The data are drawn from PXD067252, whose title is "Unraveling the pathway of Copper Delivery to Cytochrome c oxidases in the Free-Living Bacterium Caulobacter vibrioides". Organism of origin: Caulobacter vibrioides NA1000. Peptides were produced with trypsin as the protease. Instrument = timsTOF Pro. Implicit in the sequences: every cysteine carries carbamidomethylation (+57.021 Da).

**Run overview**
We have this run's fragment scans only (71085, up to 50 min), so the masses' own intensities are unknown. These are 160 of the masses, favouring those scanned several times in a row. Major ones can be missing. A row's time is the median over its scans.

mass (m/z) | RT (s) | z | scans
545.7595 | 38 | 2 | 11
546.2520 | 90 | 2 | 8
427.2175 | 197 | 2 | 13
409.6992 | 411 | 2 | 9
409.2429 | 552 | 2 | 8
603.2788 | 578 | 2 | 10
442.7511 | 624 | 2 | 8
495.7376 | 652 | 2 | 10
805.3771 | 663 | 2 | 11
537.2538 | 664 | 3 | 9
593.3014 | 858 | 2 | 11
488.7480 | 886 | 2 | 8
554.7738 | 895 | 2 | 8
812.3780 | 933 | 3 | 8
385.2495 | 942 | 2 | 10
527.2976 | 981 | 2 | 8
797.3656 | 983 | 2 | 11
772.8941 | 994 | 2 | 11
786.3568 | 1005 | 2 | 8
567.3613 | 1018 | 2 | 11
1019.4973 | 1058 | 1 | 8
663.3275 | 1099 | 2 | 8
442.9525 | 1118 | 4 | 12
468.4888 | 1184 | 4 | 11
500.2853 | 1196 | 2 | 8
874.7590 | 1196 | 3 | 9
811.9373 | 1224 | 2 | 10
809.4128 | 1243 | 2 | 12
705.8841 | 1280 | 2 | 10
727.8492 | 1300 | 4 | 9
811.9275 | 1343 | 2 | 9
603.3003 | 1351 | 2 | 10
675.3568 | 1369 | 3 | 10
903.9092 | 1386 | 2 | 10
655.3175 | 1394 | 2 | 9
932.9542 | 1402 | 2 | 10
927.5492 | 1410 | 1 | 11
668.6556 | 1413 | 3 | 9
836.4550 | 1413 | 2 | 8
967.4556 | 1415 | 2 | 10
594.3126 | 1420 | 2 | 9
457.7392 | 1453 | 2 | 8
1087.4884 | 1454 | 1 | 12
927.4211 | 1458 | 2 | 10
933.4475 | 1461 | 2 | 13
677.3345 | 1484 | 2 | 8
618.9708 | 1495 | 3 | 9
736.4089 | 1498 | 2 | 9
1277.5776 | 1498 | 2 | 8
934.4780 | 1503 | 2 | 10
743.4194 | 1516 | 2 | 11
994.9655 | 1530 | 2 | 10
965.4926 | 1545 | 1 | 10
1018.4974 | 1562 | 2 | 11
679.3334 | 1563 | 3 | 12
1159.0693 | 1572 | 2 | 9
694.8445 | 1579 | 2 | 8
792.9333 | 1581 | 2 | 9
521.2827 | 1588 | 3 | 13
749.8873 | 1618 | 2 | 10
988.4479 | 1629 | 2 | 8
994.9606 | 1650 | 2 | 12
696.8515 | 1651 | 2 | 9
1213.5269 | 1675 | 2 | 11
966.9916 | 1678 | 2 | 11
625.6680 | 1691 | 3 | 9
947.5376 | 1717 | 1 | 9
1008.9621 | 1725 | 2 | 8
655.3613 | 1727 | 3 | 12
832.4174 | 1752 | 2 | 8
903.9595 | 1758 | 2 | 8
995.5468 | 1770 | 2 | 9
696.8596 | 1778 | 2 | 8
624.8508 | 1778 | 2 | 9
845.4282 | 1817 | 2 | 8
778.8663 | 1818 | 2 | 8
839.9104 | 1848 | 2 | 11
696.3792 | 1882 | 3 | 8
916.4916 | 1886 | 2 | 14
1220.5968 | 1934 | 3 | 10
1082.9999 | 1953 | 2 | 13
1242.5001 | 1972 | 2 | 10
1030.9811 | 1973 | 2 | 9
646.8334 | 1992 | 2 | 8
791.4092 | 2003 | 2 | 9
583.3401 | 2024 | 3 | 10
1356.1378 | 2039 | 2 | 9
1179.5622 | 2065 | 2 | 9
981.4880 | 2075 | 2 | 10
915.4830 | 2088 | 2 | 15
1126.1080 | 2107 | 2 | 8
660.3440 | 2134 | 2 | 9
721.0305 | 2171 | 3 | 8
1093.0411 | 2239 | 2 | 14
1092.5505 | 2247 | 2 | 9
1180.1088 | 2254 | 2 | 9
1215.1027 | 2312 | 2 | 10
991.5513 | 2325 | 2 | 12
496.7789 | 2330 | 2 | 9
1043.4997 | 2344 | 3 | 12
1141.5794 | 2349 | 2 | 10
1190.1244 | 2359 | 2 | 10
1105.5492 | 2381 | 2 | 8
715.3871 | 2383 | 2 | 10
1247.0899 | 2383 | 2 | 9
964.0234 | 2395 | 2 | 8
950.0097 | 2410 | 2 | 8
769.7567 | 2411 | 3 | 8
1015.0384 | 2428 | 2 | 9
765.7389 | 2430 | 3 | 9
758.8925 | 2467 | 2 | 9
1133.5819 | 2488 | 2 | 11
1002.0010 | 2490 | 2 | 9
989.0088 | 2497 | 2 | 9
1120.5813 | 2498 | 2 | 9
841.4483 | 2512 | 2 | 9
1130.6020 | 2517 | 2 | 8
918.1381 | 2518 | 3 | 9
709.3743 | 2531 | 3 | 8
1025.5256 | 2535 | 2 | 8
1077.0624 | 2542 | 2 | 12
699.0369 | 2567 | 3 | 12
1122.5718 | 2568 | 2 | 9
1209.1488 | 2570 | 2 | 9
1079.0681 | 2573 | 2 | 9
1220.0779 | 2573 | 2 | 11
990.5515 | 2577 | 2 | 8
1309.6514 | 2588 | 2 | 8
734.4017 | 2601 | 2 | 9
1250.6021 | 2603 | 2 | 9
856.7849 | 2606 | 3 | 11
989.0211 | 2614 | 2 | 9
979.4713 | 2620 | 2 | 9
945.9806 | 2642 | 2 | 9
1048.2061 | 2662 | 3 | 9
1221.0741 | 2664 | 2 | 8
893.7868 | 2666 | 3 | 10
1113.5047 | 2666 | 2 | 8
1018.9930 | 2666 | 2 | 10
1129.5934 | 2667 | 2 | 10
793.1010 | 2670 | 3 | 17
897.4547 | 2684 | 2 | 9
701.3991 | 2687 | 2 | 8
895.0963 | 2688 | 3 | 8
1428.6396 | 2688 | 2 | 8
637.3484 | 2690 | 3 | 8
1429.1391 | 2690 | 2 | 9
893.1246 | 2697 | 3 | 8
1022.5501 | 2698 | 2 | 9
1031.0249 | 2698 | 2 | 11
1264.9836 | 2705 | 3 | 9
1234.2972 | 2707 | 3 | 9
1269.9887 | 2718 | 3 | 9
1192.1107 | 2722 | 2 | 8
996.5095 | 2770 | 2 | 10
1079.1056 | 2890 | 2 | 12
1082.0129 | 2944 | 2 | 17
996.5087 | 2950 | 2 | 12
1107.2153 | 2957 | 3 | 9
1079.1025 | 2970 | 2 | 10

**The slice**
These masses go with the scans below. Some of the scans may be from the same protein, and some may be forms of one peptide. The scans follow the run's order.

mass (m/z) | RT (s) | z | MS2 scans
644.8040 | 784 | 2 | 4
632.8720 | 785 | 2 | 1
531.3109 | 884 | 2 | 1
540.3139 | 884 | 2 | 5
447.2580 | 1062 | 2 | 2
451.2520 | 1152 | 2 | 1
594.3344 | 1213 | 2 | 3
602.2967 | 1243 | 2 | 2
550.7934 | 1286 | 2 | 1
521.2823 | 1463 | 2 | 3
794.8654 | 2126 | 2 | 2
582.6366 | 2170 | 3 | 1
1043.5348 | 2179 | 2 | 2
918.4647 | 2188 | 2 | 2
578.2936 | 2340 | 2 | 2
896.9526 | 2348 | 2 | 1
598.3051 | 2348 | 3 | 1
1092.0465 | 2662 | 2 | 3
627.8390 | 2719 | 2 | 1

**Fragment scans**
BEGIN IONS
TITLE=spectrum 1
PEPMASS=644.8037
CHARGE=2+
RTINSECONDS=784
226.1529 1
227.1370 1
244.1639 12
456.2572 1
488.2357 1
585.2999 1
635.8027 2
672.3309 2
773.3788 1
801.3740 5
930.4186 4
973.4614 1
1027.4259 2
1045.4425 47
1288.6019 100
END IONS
Peptide matches:
#1 ALRDESEEDPK | 99%
Fragment annotation:
ion	m/z
y2	244.1639
y4	488.2357
b4	456.2572
b5	585.2999
b6	672.3309
b7	801.3740
b8	930.4186
b9	1045.4425
y2-H2O	226.1529
y2-NH3	227.1370
b9-H2O	1027.4259
a7	773.3788
precursor-H2O++	635.8027
precursor	1288.6019

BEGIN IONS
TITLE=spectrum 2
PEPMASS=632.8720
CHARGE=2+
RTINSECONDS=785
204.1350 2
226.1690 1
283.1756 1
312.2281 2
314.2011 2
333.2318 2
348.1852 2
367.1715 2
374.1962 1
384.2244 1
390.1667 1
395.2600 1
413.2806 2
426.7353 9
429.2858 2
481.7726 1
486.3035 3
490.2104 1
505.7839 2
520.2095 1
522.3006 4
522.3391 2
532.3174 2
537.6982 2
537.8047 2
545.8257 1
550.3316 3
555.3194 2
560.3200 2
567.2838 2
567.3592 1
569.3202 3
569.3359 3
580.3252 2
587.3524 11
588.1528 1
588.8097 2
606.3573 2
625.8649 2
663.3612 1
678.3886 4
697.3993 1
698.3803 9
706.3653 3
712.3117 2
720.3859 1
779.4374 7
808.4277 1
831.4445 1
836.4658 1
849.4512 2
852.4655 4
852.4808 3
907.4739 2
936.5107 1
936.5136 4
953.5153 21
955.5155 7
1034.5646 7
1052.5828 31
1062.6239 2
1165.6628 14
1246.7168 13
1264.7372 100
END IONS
Peptide matches:
#1 VLVTHQTGPKGK | 99%
Fragment annotation:
ion	m/z
y2	204.1350
y4	429.2858
y5	486.3035
y6	587.3524
y8	852.4655
y8++	426.7353
y9	953.5153
y10	1052.5828
y11	1165.6628
b3	312.2281
b4	413.2806
b5	550.3316
b6	678.3886
b7	779.4374
b8	836.4658
y6-H2O	569.3359
y7-H2O	697.3993
y7-NH3	698.3803
y10-H2O	1034.5646
b4-H2O	395.2600
b5-H2O	532.3174
b10-H2O++	522.3006
a5	522.3391
precursor	1264.7372
internal GPK	283.1756
internal THQ	367.1715
internal TGPK	384.2244

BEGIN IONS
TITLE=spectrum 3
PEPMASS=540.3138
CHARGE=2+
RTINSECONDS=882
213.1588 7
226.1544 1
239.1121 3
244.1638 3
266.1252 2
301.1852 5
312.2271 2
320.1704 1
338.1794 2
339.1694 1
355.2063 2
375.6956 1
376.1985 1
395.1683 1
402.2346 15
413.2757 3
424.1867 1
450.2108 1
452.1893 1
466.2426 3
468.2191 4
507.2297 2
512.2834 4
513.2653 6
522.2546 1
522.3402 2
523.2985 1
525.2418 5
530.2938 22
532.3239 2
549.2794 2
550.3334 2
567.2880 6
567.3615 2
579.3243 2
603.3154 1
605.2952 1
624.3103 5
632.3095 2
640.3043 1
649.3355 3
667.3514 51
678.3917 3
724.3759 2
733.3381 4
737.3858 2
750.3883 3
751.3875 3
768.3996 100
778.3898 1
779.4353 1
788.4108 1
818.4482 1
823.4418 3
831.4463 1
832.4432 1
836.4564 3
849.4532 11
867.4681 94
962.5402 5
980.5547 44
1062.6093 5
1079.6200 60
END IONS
Relative to scan 2, the neutral mass is about 185.12 Da lighter. Shared peaks include scan 2's b3, b4, b5, b6, b7 and b8. Shifted by that mass: that scan's y4 to 244.1638 (y2 here), y5 to 301.1852 (y3 here), y6 to 402.2346 (y4 here), y8 to 667.3514 (y6 here), y9 to 768.3996 (y7 here).
Peptide matches:
#1 VLVTHQTGPK | 99%
Fragment annotation:
ion	m/z
y2	244.1638
y3	301.1852
y4	402.2346
y5	530.2938
y6	667.3514
y7	768.3996
y8	867.4681
y9	980.5547
b2	213.1588
b3	312.2271
b4	413.2757
b5	550.3334
b6	678.3917
b7	779.4353
b8	836.4564
y2-H2O	226.1544
y5-H2O	512.2834
y5-NH3	513.2653
y6-H2O	649.3355
y7-H2O	750.3883
y7-H2O++	375.6956
y8-H2O	849.4532
y9-H2O	962.5402
b5-H2O	532.3239
b8-H2O	818.4482
a5	522.3402
precursor	1079.6200
internal TH	239.1121
internal HQ	266.1252
internal VTH-H2O	320.1704
internal VTH	338.1794
internal VTHQ	466.2426
internal THQT	468.2191

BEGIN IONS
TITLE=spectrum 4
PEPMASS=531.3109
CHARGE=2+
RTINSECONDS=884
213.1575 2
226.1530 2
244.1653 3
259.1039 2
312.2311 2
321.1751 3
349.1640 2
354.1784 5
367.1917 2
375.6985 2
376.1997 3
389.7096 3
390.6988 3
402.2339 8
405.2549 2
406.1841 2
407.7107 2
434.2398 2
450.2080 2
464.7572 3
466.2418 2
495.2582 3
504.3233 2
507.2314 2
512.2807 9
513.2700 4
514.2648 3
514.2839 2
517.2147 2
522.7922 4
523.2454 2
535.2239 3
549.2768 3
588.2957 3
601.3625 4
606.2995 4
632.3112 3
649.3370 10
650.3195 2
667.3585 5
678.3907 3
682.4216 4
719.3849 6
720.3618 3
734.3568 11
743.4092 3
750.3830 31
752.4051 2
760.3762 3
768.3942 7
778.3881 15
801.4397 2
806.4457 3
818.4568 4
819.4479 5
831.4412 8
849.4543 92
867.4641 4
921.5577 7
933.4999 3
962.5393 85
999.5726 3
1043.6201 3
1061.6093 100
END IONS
Peptide matches: unassigned

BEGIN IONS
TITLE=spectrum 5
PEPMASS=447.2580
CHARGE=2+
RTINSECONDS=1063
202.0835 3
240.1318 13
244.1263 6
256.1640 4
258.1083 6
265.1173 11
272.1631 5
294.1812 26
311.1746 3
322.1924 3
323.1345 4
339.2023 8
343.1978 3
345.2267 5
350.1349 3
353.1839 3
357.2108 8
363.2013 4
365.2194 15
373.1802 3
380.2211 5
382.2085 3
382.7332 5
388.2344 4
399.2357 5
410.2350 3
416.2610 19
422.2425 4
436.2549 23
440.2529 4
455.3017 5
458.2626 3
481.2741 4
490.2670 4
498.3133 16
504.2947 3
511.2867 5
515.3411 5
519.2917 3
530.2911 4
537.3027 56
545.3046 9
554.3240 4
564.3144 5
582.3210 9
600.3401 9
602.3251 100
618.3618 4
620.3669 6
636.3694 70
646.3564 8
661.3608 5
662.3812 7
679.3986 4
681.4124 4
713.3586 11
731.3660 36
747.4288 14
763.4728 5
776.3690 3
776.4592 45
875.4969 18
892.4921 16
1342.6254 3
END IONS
Peptide matches:
#1 EKVTAAFK | 99%
Fragment annotation:
ion	m/z
y2	294.1812
y3	365.2194
y4	436.2549
y5	537.3027
y6	636.3694
y7++	382.7332
b3	357.2108
b4	458.2626
b6	600.3401
y5-H2O	519.2917
y6-H2O	618.3618
y7-NH3	747.4288
b2-H2O	240.1318
b3-H2O	339.2023
b4-H2O	440.2529
b5-H2O	511.2867
b6-H2O	582.3210
internal VTAA	343.1978

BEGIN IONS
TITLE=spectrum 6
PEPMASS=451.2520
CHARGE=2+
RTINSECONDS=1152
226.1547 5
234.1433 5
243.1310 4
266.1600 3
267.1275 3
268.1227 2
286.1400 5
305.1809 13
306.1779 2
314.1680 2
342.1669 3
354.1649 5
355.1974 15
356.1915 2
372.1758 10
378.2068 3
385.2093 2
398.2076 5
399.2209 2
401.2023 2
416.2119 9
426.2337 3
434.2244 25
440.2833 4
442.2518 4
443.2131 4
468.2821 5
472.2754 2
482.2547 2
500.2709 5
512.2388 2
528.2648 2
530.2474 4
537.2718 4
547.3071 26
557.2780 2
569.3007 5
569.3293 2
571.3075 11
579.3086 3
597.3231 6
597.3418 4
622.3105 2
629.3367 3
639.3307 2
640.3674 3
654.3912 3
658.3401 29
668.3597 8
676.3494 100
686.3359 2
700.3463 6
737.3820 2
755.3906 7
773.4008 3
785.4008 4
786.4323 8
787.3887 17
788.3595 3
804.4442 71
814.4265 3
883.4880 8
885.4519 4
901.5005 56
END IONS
Peptide matches:
#1 PKEIEASK | 99%
Fragment annotation:
ion	m/z
y2	234.1433
y3	305.1809
y4	434.2244
y5	547.3071
y6	676.3494
y7	804.4442
b2	226.1547
b3	355.1974
b4	468.2821
b5	597.3231
b6	668.3597
b7	755.3906
y4-H2O	416.2119
y6-H2O	658.3401
y7-H2O	786.4323
b5-H2O	579.3086
b7-H2O	737.3820
a4	440.2833
a5	569.3293
a6	640.3674
precursor	901.5005
internal EI	243.1310
internal IEA	314.1680
internal EIE-H2O	354.1649
internal EIE	372.1758
internal IEAS	401.2023
internal EIEA	443.2131
internal KEIE	500.2709

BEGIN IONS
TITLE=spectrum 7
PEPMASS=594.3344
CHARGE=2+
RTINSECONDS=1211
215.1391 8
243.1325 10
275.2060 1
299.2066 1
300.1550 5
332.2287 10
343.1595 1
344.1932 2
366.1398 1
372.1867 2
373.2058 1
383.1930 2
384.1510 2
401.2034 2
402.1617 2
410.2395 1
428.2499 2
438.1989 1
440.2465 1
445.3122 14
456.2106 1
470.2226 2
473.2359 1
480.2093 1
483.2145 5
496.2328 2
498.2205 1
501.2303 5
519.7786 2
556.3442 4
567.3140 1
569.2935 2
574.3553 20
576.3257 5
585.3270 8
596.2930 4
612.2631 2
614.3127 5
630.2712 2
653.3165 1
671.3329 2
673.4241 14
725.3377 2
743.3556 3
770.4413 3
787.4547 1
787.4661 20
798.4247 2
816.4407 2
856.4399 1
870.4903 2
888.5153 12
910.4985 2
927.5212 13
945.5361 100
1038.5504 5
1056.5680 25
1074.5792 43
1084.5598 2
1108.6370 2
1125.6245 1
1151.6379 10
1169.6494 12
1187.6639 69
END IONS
Peptide matches:
#1 LEGTNVELGKK | 99%
Fragment annotation:
ion	m/z
y2	275.2060
y3	332.2287
y4	445.3122
y5	574.3553
y6	673.4241
y7	787.4661
y8	888.5153
y9	945.5361
y10	1074.5792
b2	243.1325
b3	300.1550
b4	401.2034
b6	614.3127
b7	743.3556
b8	856.4399
y5-H2O	556.3442
y7-NH3	770.4413
y9-H2O	927.5212
y10-H2O	1056.5680
b4-H2O	383.1930
b5-NH3	498.2205
a2	215.1391
a4	373.2058
precursor-H2O++	585.3270
precursor	1187.6639
internal LGK	299.2066
internal NVE	343.1595
internal GTNV	372.1867
internal EGTN	402.1617
internal ELGK	428.2499

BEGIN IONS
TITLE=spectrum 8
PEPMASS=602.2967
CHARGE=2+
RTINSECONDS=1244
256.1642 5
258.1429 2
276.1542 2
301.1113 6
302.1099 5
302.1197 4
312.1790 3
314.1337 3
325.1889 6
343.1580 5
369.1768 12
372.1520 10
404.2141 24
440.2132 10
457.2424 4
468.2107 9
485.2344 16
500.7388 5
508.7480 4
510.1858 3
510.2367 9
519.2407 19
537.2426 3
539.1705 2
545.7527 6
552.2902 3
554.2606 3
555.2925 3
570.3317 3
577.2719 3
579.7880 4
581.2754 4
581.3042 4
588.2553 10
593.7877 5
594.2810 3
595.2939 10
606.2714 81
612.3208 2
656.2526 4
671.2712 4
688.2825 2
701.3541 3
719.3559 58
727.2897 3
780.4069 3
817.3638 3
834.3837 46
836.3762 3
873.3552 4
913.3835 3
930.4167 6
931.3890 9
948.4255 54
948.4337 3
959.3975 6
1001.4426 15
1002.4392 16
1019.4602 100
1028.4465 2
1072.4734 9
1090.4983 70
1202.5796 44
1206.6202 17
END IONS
Peptide matches:
#1 IAANDLSDGAEK | 99%
Fragment annotation:
ion	m/z
y2	276.1542
y4	404.2141
y5	519.2407
y6	606.2714
y7	719.3559
y8	834.3837
y9	948.4255
y10	1019.4602
y10++	510.2367
y11	1090.4983
y11++	545.7527
b3	256.1642
b5	485.2344
y2-H2O	258.1429
y6-H2O	588.2553
y8-NH3	817.3638
y9-H2O	930.4167
y9-NH3	931.3890
y10-H2O	1001.4426
y10-NH3	1002.4392
y11-NH3++	537.2426
b5-NH3	468.2107
a5	457.2424
precursor-NH3++	593.7877
internal AND	301.1113
internal NDL	343.1580
internal AAND	372.1520

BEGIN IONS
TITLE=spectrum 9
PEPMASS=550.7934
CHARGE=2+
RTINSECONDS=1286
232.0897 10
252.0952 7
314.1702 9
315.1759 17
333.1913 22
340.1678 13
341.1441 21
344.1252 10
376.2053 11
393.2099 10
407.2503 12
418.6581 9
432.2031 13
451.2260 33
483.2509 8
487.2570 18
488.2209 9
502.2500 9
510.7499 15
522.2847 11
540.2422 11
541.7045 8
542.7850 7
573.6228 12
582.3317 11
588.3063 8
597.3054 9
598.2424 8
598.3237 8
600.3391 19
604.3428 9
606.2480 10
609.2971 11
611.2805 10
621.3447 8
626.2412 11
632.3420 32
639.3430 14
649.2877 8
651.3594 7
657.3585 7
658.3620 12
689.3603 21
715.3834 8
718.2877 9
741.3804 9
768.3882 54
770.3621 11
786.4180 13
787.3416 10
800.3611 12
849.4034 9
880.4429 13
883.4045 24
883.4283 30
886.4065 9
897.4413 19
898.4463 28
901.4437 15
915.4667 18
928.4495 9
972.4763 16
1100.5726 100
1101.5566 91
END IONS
Peptide matches: not identified

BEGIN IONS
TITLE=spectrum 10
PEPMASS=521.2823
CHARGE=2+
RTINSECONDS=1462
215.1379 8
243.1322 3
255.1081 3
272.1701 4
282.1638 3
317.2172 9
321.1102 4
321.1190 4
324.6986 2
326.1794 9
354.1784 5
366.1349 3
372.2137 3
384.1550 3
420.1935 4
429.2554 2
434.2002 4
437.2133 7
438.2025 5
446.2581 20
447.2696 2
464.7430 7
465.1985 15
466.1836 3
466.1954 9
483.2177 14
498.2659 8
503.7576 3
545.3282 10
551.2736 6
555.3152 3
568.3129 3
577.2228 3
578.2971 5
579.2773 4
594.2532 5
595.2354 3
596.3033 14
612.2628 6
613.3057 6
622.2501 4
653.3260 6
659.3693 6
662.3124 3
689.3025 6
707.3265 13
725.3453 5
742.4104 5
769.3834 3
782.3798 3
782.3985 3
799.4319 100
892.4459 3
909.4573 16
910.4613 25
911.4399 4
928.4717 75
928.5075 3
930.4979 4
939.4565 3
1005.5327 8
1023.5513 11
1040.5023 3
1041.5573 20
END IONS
Relative to scan 7, this peptide measures about 146.10 Da lighter. Recurring here: scan 7's b2. Shifted by that mass: scan 7's y8 to 742.4104 (y7 here), y9 to 799.4319 (y8 here), y10 to 928.4717 (y9 here).
Peptide matches:
#1 LEGT[Dehydrated]NVELGK | 90%
Fragment annotation:
ion	m/z
y3	317.2172
y4	446.2581
y5	545.3282
y6	659.3693
y7	742.4104
y8	799.4319
y9	928.4717
y9++	464.7430
b2	243.1322
b6	596.3033
b7	725.3453
y8-NH3	782.3985
y9-H2O	910.4613
y9-NH3	911.4399
b6-H2O	578.2971
b6-NH3	579.2773
b7-H2O	707.3265
a2	215.1379
precursor	1041.5573
internal GT[Dehydrated]N	255.1081
internal GT[Dehydrated]NV	354.1784

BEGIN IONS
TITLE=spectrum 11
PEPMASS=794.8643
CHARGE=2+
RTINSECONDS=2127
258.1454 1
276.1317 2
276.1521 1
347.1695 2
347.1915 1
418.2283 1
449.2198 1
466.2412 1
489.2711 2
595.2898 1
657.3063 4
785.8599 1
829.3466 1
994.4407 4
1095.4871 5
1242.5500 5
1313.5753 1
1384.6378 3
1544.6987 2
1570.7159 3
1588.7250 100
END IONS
Peptide matches:
#1 GFAAFTPDEAAAAAEK with a sodium ion in place of a proton (+21.982 Da) (unlocalised) | 90%
Fragment annotation:
ion	m/z
y2	276.1521
y3	347.1915
y4	418.2283
y5	489.2711
y10	994.4407
y11	1095.4871
y13++	657.3063
y14	1384.6378
b3	276.1317
b4	347.1695
b6	595.2898
b8	829.3466
b13	1242.5500
b14	1313.5753
y2-H2O	258.1454
precursor-H2O++	785.8599
precursor	1588.7250

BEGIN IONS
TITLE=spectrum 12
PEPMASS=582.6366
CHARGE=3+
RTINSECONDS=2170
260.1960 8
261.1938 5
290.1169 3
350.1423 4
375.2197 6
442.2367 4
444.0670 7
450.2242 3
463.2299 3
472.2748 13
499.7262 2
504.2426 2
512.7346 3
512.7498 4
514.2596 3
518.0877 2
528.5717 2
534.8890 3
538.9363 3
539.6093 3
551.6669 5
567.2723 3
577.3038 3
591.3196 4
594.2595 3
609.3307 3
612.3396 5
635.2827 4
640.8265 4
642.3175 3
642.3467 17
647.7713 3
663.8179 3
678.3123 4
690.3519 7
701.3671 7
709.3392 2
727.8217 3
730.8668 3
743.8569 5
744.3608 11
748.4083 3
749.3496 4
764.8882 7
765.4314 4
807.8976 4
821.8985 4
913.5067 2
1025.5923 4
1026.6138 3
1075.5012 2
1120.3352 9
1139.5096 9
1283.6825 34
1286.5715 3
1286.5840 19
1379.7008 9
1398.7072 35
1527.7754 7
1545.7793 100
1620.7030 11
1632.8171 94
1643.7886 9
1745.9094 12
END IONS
Peptide matches:
#1 LSFDGNSLFRHPDIK | 99%
Fragment annotation:
ion	m/z
y2	260.1960
y3	375.2197
y4	472.2748
y5	609.3307
y6	765.4314
y8	1025.5923
y11	1283.6825
y11++	642.3467
y12	1398.7072
y13	1545.7793
y14	1632.8171
b13++	743.8569
y5-H2O	591.3196
y6-NH3	748.4083
y13-H2O	1527.7754
y13-NH3++	764.8882
y14-H2O++	807.8976
internal HPD	350.1423
internal HPDI	463.2299

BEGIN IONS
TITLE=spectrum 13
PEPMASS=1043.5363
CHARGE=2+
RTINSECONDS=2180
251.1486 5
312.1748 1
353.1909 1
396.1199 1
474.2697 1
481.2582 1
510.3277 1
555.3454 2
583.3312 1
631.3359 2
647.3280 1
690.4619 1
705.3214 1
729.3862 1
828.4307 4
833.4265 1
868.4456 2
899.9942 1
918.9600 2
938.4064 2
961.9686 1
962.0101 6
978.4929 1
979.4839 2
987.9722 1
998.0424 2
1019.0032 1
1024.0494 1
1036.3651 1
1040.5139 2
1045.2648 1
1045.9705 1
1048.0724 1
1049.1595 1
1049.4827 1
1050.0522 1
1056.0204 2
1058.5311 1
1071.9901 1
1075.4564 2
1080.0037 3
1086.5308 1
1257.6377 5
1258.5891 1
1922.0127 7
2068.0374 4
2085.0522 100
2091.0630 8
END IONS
Peptide matches:
#1 IHTFTIDPATGVWPTHHR | 90%
Fragment annotation:
ion	m/z
y2	312.1748
y5	647.3280
y6	833.4265
b2	251.1486
b7	828.4307
b4-H2O	481.2582
b9-H2O	978.4929

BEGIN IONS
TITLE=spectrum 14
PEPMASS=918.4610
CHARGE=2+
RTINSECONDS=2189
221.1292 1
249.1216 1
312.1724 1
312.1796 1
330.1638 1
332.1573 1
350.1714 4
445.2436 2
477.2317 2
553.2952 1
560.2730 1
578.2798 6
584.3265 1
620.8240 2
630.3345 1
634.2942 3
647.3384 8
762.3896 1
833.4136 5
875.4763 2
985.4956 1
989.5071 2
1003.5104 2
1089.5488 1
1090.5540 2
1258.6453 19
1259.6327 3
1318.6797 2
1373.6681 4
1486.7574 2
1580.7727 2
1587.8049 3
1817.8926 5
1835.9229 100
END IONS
Relative to scan 13, this peptide measures about 250.15 Da lighter. Shared peaks include that scan's y2, y5 and y6. Moved by the same mass: that scan's b7 to 578.2798 (b5 here).
Peptide matches:
#1 TFTIDPATGVWPTHHR | 99%
Fragment annotation:
ion	m/z
y2	312.1796
y5	647.3384
y6	833.4136
y8	989.5071
y9	1090.5540
y11	1258.6453
y12	1373.6681
y13	1486.7574
y14	1587.8049
b2	249.1216
b3	350.1714
b5	578.2798
b10	1003.5104
y11-H2O++	620.8240
b3-H2O	332.1573
b4-H2O	445.2436
b5-H2O	560.2730
b10-H2O	985.4956
a2	221.1292
precursor	1835.9229
internal TID	330.1638
internal FTID	477.2317

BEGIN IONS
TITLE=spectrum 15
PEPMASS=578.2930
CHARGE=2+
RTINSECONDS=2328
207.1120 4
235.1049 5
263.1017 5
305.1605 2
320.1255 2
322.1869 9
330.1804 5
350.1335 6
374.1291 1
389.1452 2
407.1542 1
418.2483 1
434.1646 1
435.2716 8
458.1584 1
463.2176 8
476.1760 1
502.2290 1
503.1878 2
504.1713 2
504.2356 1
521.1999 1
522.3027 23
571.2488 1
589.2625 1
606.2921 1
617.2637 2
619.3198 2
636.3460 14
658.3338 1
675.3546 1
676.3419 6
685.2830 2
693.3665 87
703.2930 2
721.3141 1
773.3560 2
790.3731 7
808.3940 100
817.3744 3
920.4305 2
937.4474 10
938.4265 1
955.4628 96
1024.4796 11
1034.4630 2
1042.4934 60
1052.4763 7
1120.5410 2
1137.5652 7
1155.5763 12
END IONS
Relative to scan 12, the neutral mass is about 590.32 Da lighter. Moved by the same mass: that scan's y8 to 435.2716 (y3 here), y11 to 693.3665 (y6 here), y12 to 808.3940 (y7 here), y13 to 955.4628 (y8 here), y14 to 1042.4934 (y9 here).
Peptide matches:
#1 LSFDGNSLFR | 99%
Fragment annotation:
ion	m/z
y2	322.1869
y3	435.2716
y4	522.3027
y5	636.3460
y6	693.3665
y7	808.3940
y8	955.4628
y9	1042.4934
b4	463.2176
b7	721.3141
y2-NH3	305.1605
y3-NH3	418.2483
y5-NH3	619.3198
y6-H2O	675.3546
y6-NH3	676.3419
y8-H2O	937.4474
y8-NH3	938.4265
y9-H2O	1024.4796
b3-H2O	330.1804
b5-H2O	502.2290
b8-NH3	817.3744
precursor	1155.5763
internal FD	263.1017
internal FDG	320.1255
internal SFD	350.1335
internal DGNS	374.1291
internal SFDG	407.1542
internal FDGN	434.1646

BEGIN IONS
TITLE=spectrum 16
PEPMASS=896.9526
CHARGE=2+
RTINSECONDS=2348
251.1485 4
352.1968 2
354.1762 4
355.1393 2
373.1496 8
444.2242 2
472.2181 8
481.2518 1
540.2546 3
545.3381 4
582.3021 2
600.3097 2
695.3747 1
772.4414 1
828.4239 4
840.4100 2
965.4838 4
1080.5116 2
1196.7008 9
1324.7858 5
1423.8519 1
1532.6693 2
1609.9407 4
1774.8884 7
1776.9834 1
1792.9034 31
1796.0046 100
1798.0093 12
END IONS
Compared with scan 13, the neutral mass is about 293.17 Da lighter. Shared peaks include scan 13's b2 and b7. Shifted by that mass: scan 13's y6 to 540.2546 (y4 here).
Peptide matches:
#1 IHTFTIDPATGVWPTH | 90%
Fragment annotation:
ion	m/z
y3	354.1762
y4	540.2546
y9	965.4838
y10	1080.5116
y15++	840.4100
b2	251.1485
b3	352.1968
b5	600.3097
b7	828.4239
b4-H2O	481.2518
b5-H2O	582.3021
precursor	1792.9034

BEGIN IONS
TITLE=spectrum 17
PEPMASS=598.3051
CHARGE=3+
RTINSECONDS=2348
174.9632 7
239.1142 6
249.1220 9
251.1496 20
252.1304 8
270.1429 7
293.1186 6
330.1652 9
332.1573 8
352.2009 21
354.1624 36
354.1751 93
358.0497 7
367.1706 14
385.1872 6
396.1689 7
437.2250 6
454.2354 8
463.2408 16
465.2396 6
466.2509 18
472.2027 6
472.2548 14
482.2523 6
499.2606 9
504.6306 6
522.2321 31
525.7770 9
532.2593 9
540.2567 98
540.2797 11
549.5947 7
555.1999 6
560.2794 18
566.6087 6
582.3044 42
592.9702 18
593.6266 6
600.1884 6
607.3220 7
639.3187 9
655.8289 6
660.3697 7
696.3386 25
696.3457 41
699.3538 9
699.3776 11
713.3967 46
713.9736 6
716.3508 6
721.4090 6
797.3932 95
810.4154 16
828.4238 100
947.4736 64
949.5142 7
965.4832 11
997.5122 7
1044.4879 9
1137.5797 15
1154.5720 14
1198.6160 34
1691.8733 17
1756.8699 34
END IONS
Same neutral mass as scan 16, at another charge and at about the same time. Recurring here: scan 16's b2, b3, b7, y3, y4 and y9.
Peptide matches:
#1 IHTFTIDPATGVWPTH | 99%
Fragment annotation:
ion	m/z
y3	354.1751
y4	540.2567
y5	639.3187
y6	696.3457
y7	797.3932
y9	965.4832
b2	251.1496
b3	352.2009
b4	499.2606
b6	713.3967
b7	828.4238
b8++	463.2408
b11	1154.5720
y2-H2O	239.1142
y9-H2O	947.4736
b5-H2O	582.3044
b7-H2O	810.4154
b8-H2O++	454.2354
b10-H2O++	540.2797
internal TF	249.1220
internal PAT	270.1429
internal TID	330.1652
internal WPT	385.1872

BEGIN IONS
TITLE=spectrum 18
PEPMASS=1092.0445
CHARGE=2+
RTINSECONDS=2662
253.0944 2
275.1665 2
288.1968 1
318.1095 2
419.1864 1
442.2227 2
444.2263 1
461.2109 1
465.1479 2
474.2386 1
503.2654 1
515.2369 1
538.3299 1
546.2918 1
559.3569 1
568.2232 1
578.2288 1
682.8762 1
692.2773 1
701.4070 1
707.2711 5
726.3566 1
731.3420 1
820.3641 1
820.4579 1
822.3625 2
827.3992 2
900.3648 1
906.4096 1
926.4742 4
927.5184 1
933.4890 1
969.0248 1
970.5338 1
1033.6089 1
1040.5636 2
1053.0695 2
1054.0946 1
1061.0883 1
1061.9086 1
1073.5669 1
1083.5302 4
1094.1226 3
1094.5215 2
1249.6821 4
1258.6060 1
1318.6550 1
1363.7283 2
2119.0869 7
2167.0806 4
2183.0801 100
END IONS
Peptide matches:
#1 DMAM[Oxidation]LEINPLIVTADDHLR | 99%
Fragment annotation:
ion	m/z
y6	726.3566
y7	827.3992
y8	926.4742
y11	1249.6821
y12	1363.7283
y16++	933.4890
y17++	969.0248
b3	318.1095
b4	465.1479
b5	578.2288
b6	707.2711
b7	820.3641
precursor-NH3++	1083.5302
precursor	2183.0801

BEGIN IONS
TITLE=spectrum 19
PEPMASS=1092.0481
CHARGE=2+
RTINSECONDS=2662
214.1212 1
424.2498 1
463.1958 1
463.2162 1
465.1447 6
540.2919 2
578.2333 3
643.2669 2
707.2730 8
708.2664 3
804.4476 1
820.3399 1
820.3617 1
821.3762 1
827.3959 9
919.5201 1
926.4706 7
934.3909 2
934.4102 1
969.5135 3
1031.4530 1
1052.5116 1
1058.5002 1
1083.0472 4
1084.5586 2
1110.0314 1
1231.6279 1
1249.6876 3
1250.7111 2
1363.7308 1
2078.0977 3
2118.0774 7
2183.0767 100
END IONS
The same precursor as scan 18 and at about the same time. Recurring here: scan 18's b4, b5, b6, b7, y7, y8, y11 and y12.
Peptide matches:
#1 DMAM[Oxidation]LEINPLIVTADDHLR | 55%
#2 DM[Oxidation]AMLEINPLIVTADDHLR | 40%
Fragment annotation under the best match:
ion	m/z
y4	540.2919
y7	827.3959
y8	926.4706
y11	1249.6876
y12	1363.7308
b4	465.1447
b5	578.2333
b6	707.2730
b7	820.3617
b8	934.4102
b9	1031.4530
precursor-H2O++	1083.0472
precursor	2183.0767

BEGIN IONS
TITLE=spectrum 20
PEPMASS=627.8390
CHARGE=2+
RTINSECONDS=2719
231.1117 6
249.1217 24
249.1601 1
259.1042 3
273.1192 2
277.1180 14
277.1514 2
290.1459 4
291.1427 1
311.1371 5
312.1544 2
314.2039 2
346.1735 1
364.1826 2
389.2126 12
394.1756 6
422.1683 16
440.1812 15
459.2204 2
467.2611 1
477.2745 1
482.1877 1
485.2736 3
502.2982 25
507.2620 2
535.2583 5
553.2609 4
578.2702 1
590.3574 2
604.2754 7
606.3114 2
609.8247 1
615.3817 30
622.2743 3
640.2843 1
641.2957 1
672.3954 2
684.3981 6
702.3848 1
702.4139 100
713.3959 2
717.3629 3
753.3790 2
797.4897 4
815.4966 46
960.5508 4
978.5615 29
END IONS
Peptide matches:
#1 EFYLSLLVDR | 99%
Fragment annotation:
ion	m/z
y2	290.1459
y3	389.2126
y4	502.2982
y5	615.3817
y6	702.4139
y7	815.4966
y8	978.5615
b2	277.1180
b3	440.1812
b4	553.2609
b6	753.3790
y2-NH3	273.1192
y4-NH3	485.2736
y6-H2O	684.3981
y7-H2O	797.4897
y8-H2O	960.5508
b2-H2O	259.1042
b3-H2O	422.1683
b4-H2O	535.2583
a2	249.1217
internal FY	311.1371

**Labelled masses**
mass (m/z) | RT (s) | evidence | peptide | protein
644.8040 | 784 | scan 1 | ALRDESEEDPK | sucC
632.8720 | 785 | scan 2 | VLVTHQTGPKGK | sucC
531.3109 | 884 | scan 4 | unlabelled | -
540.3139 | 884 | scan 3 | VLVTHQTGPK | sucC
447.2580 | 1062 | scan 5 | EKVTAAFK | sucC
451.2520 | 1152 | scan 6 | PKEIEASK | sucC
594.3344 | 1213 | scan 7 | LEGTNVELGKK | sucC
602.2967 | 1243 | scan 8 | IAANDLSDGAEK | sucC
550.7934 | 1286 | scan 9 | unlabelled | -
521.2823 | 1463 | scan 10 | LEGT[Dehydrated]NVELGK | sucC
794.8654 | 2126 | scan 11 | GFAAFTPDEAAAAAEK and a sodium ion in place of a proton (+21.982 Da), position not fixed by the fragments | sucC
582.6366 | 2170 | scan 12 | LSFDGNSLFRHPDIK | sucC
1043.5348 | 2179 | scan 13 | IHTFTIDPATGVWPTHHR | sucC
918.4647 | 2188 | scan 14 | TFTIDPATGVWPTHHR | sucC
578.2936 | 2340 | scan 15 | LSFDGNSLFR | sucC
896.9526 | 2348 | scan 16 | IHTFTIDPATGVWPTH | sucC
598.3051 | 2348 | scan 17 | IHTFTIDPATGVWPTH | sucC
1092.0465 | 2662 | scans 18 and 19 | DMAM[Oxidation]LEINPLIVTADDHLR | sucC
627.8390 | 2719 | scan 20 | EFYLSLLVDR | sucC

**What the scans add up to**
- Scans 1, 2, 3, 5, 6, 7, 8, 10, 11, 12, 13, 14, 15, 16, 17, 18, 19 and 20: 16 peptides of Succinate--CoA ligase [ADP-forming] subunit beta (sucC, B8GYZ1). These scans cover residues 22-37, 90-101, 117-126, 154-171, 202-220, 226-257, 306-313, 359-369 and 379-390 of its 399 residues.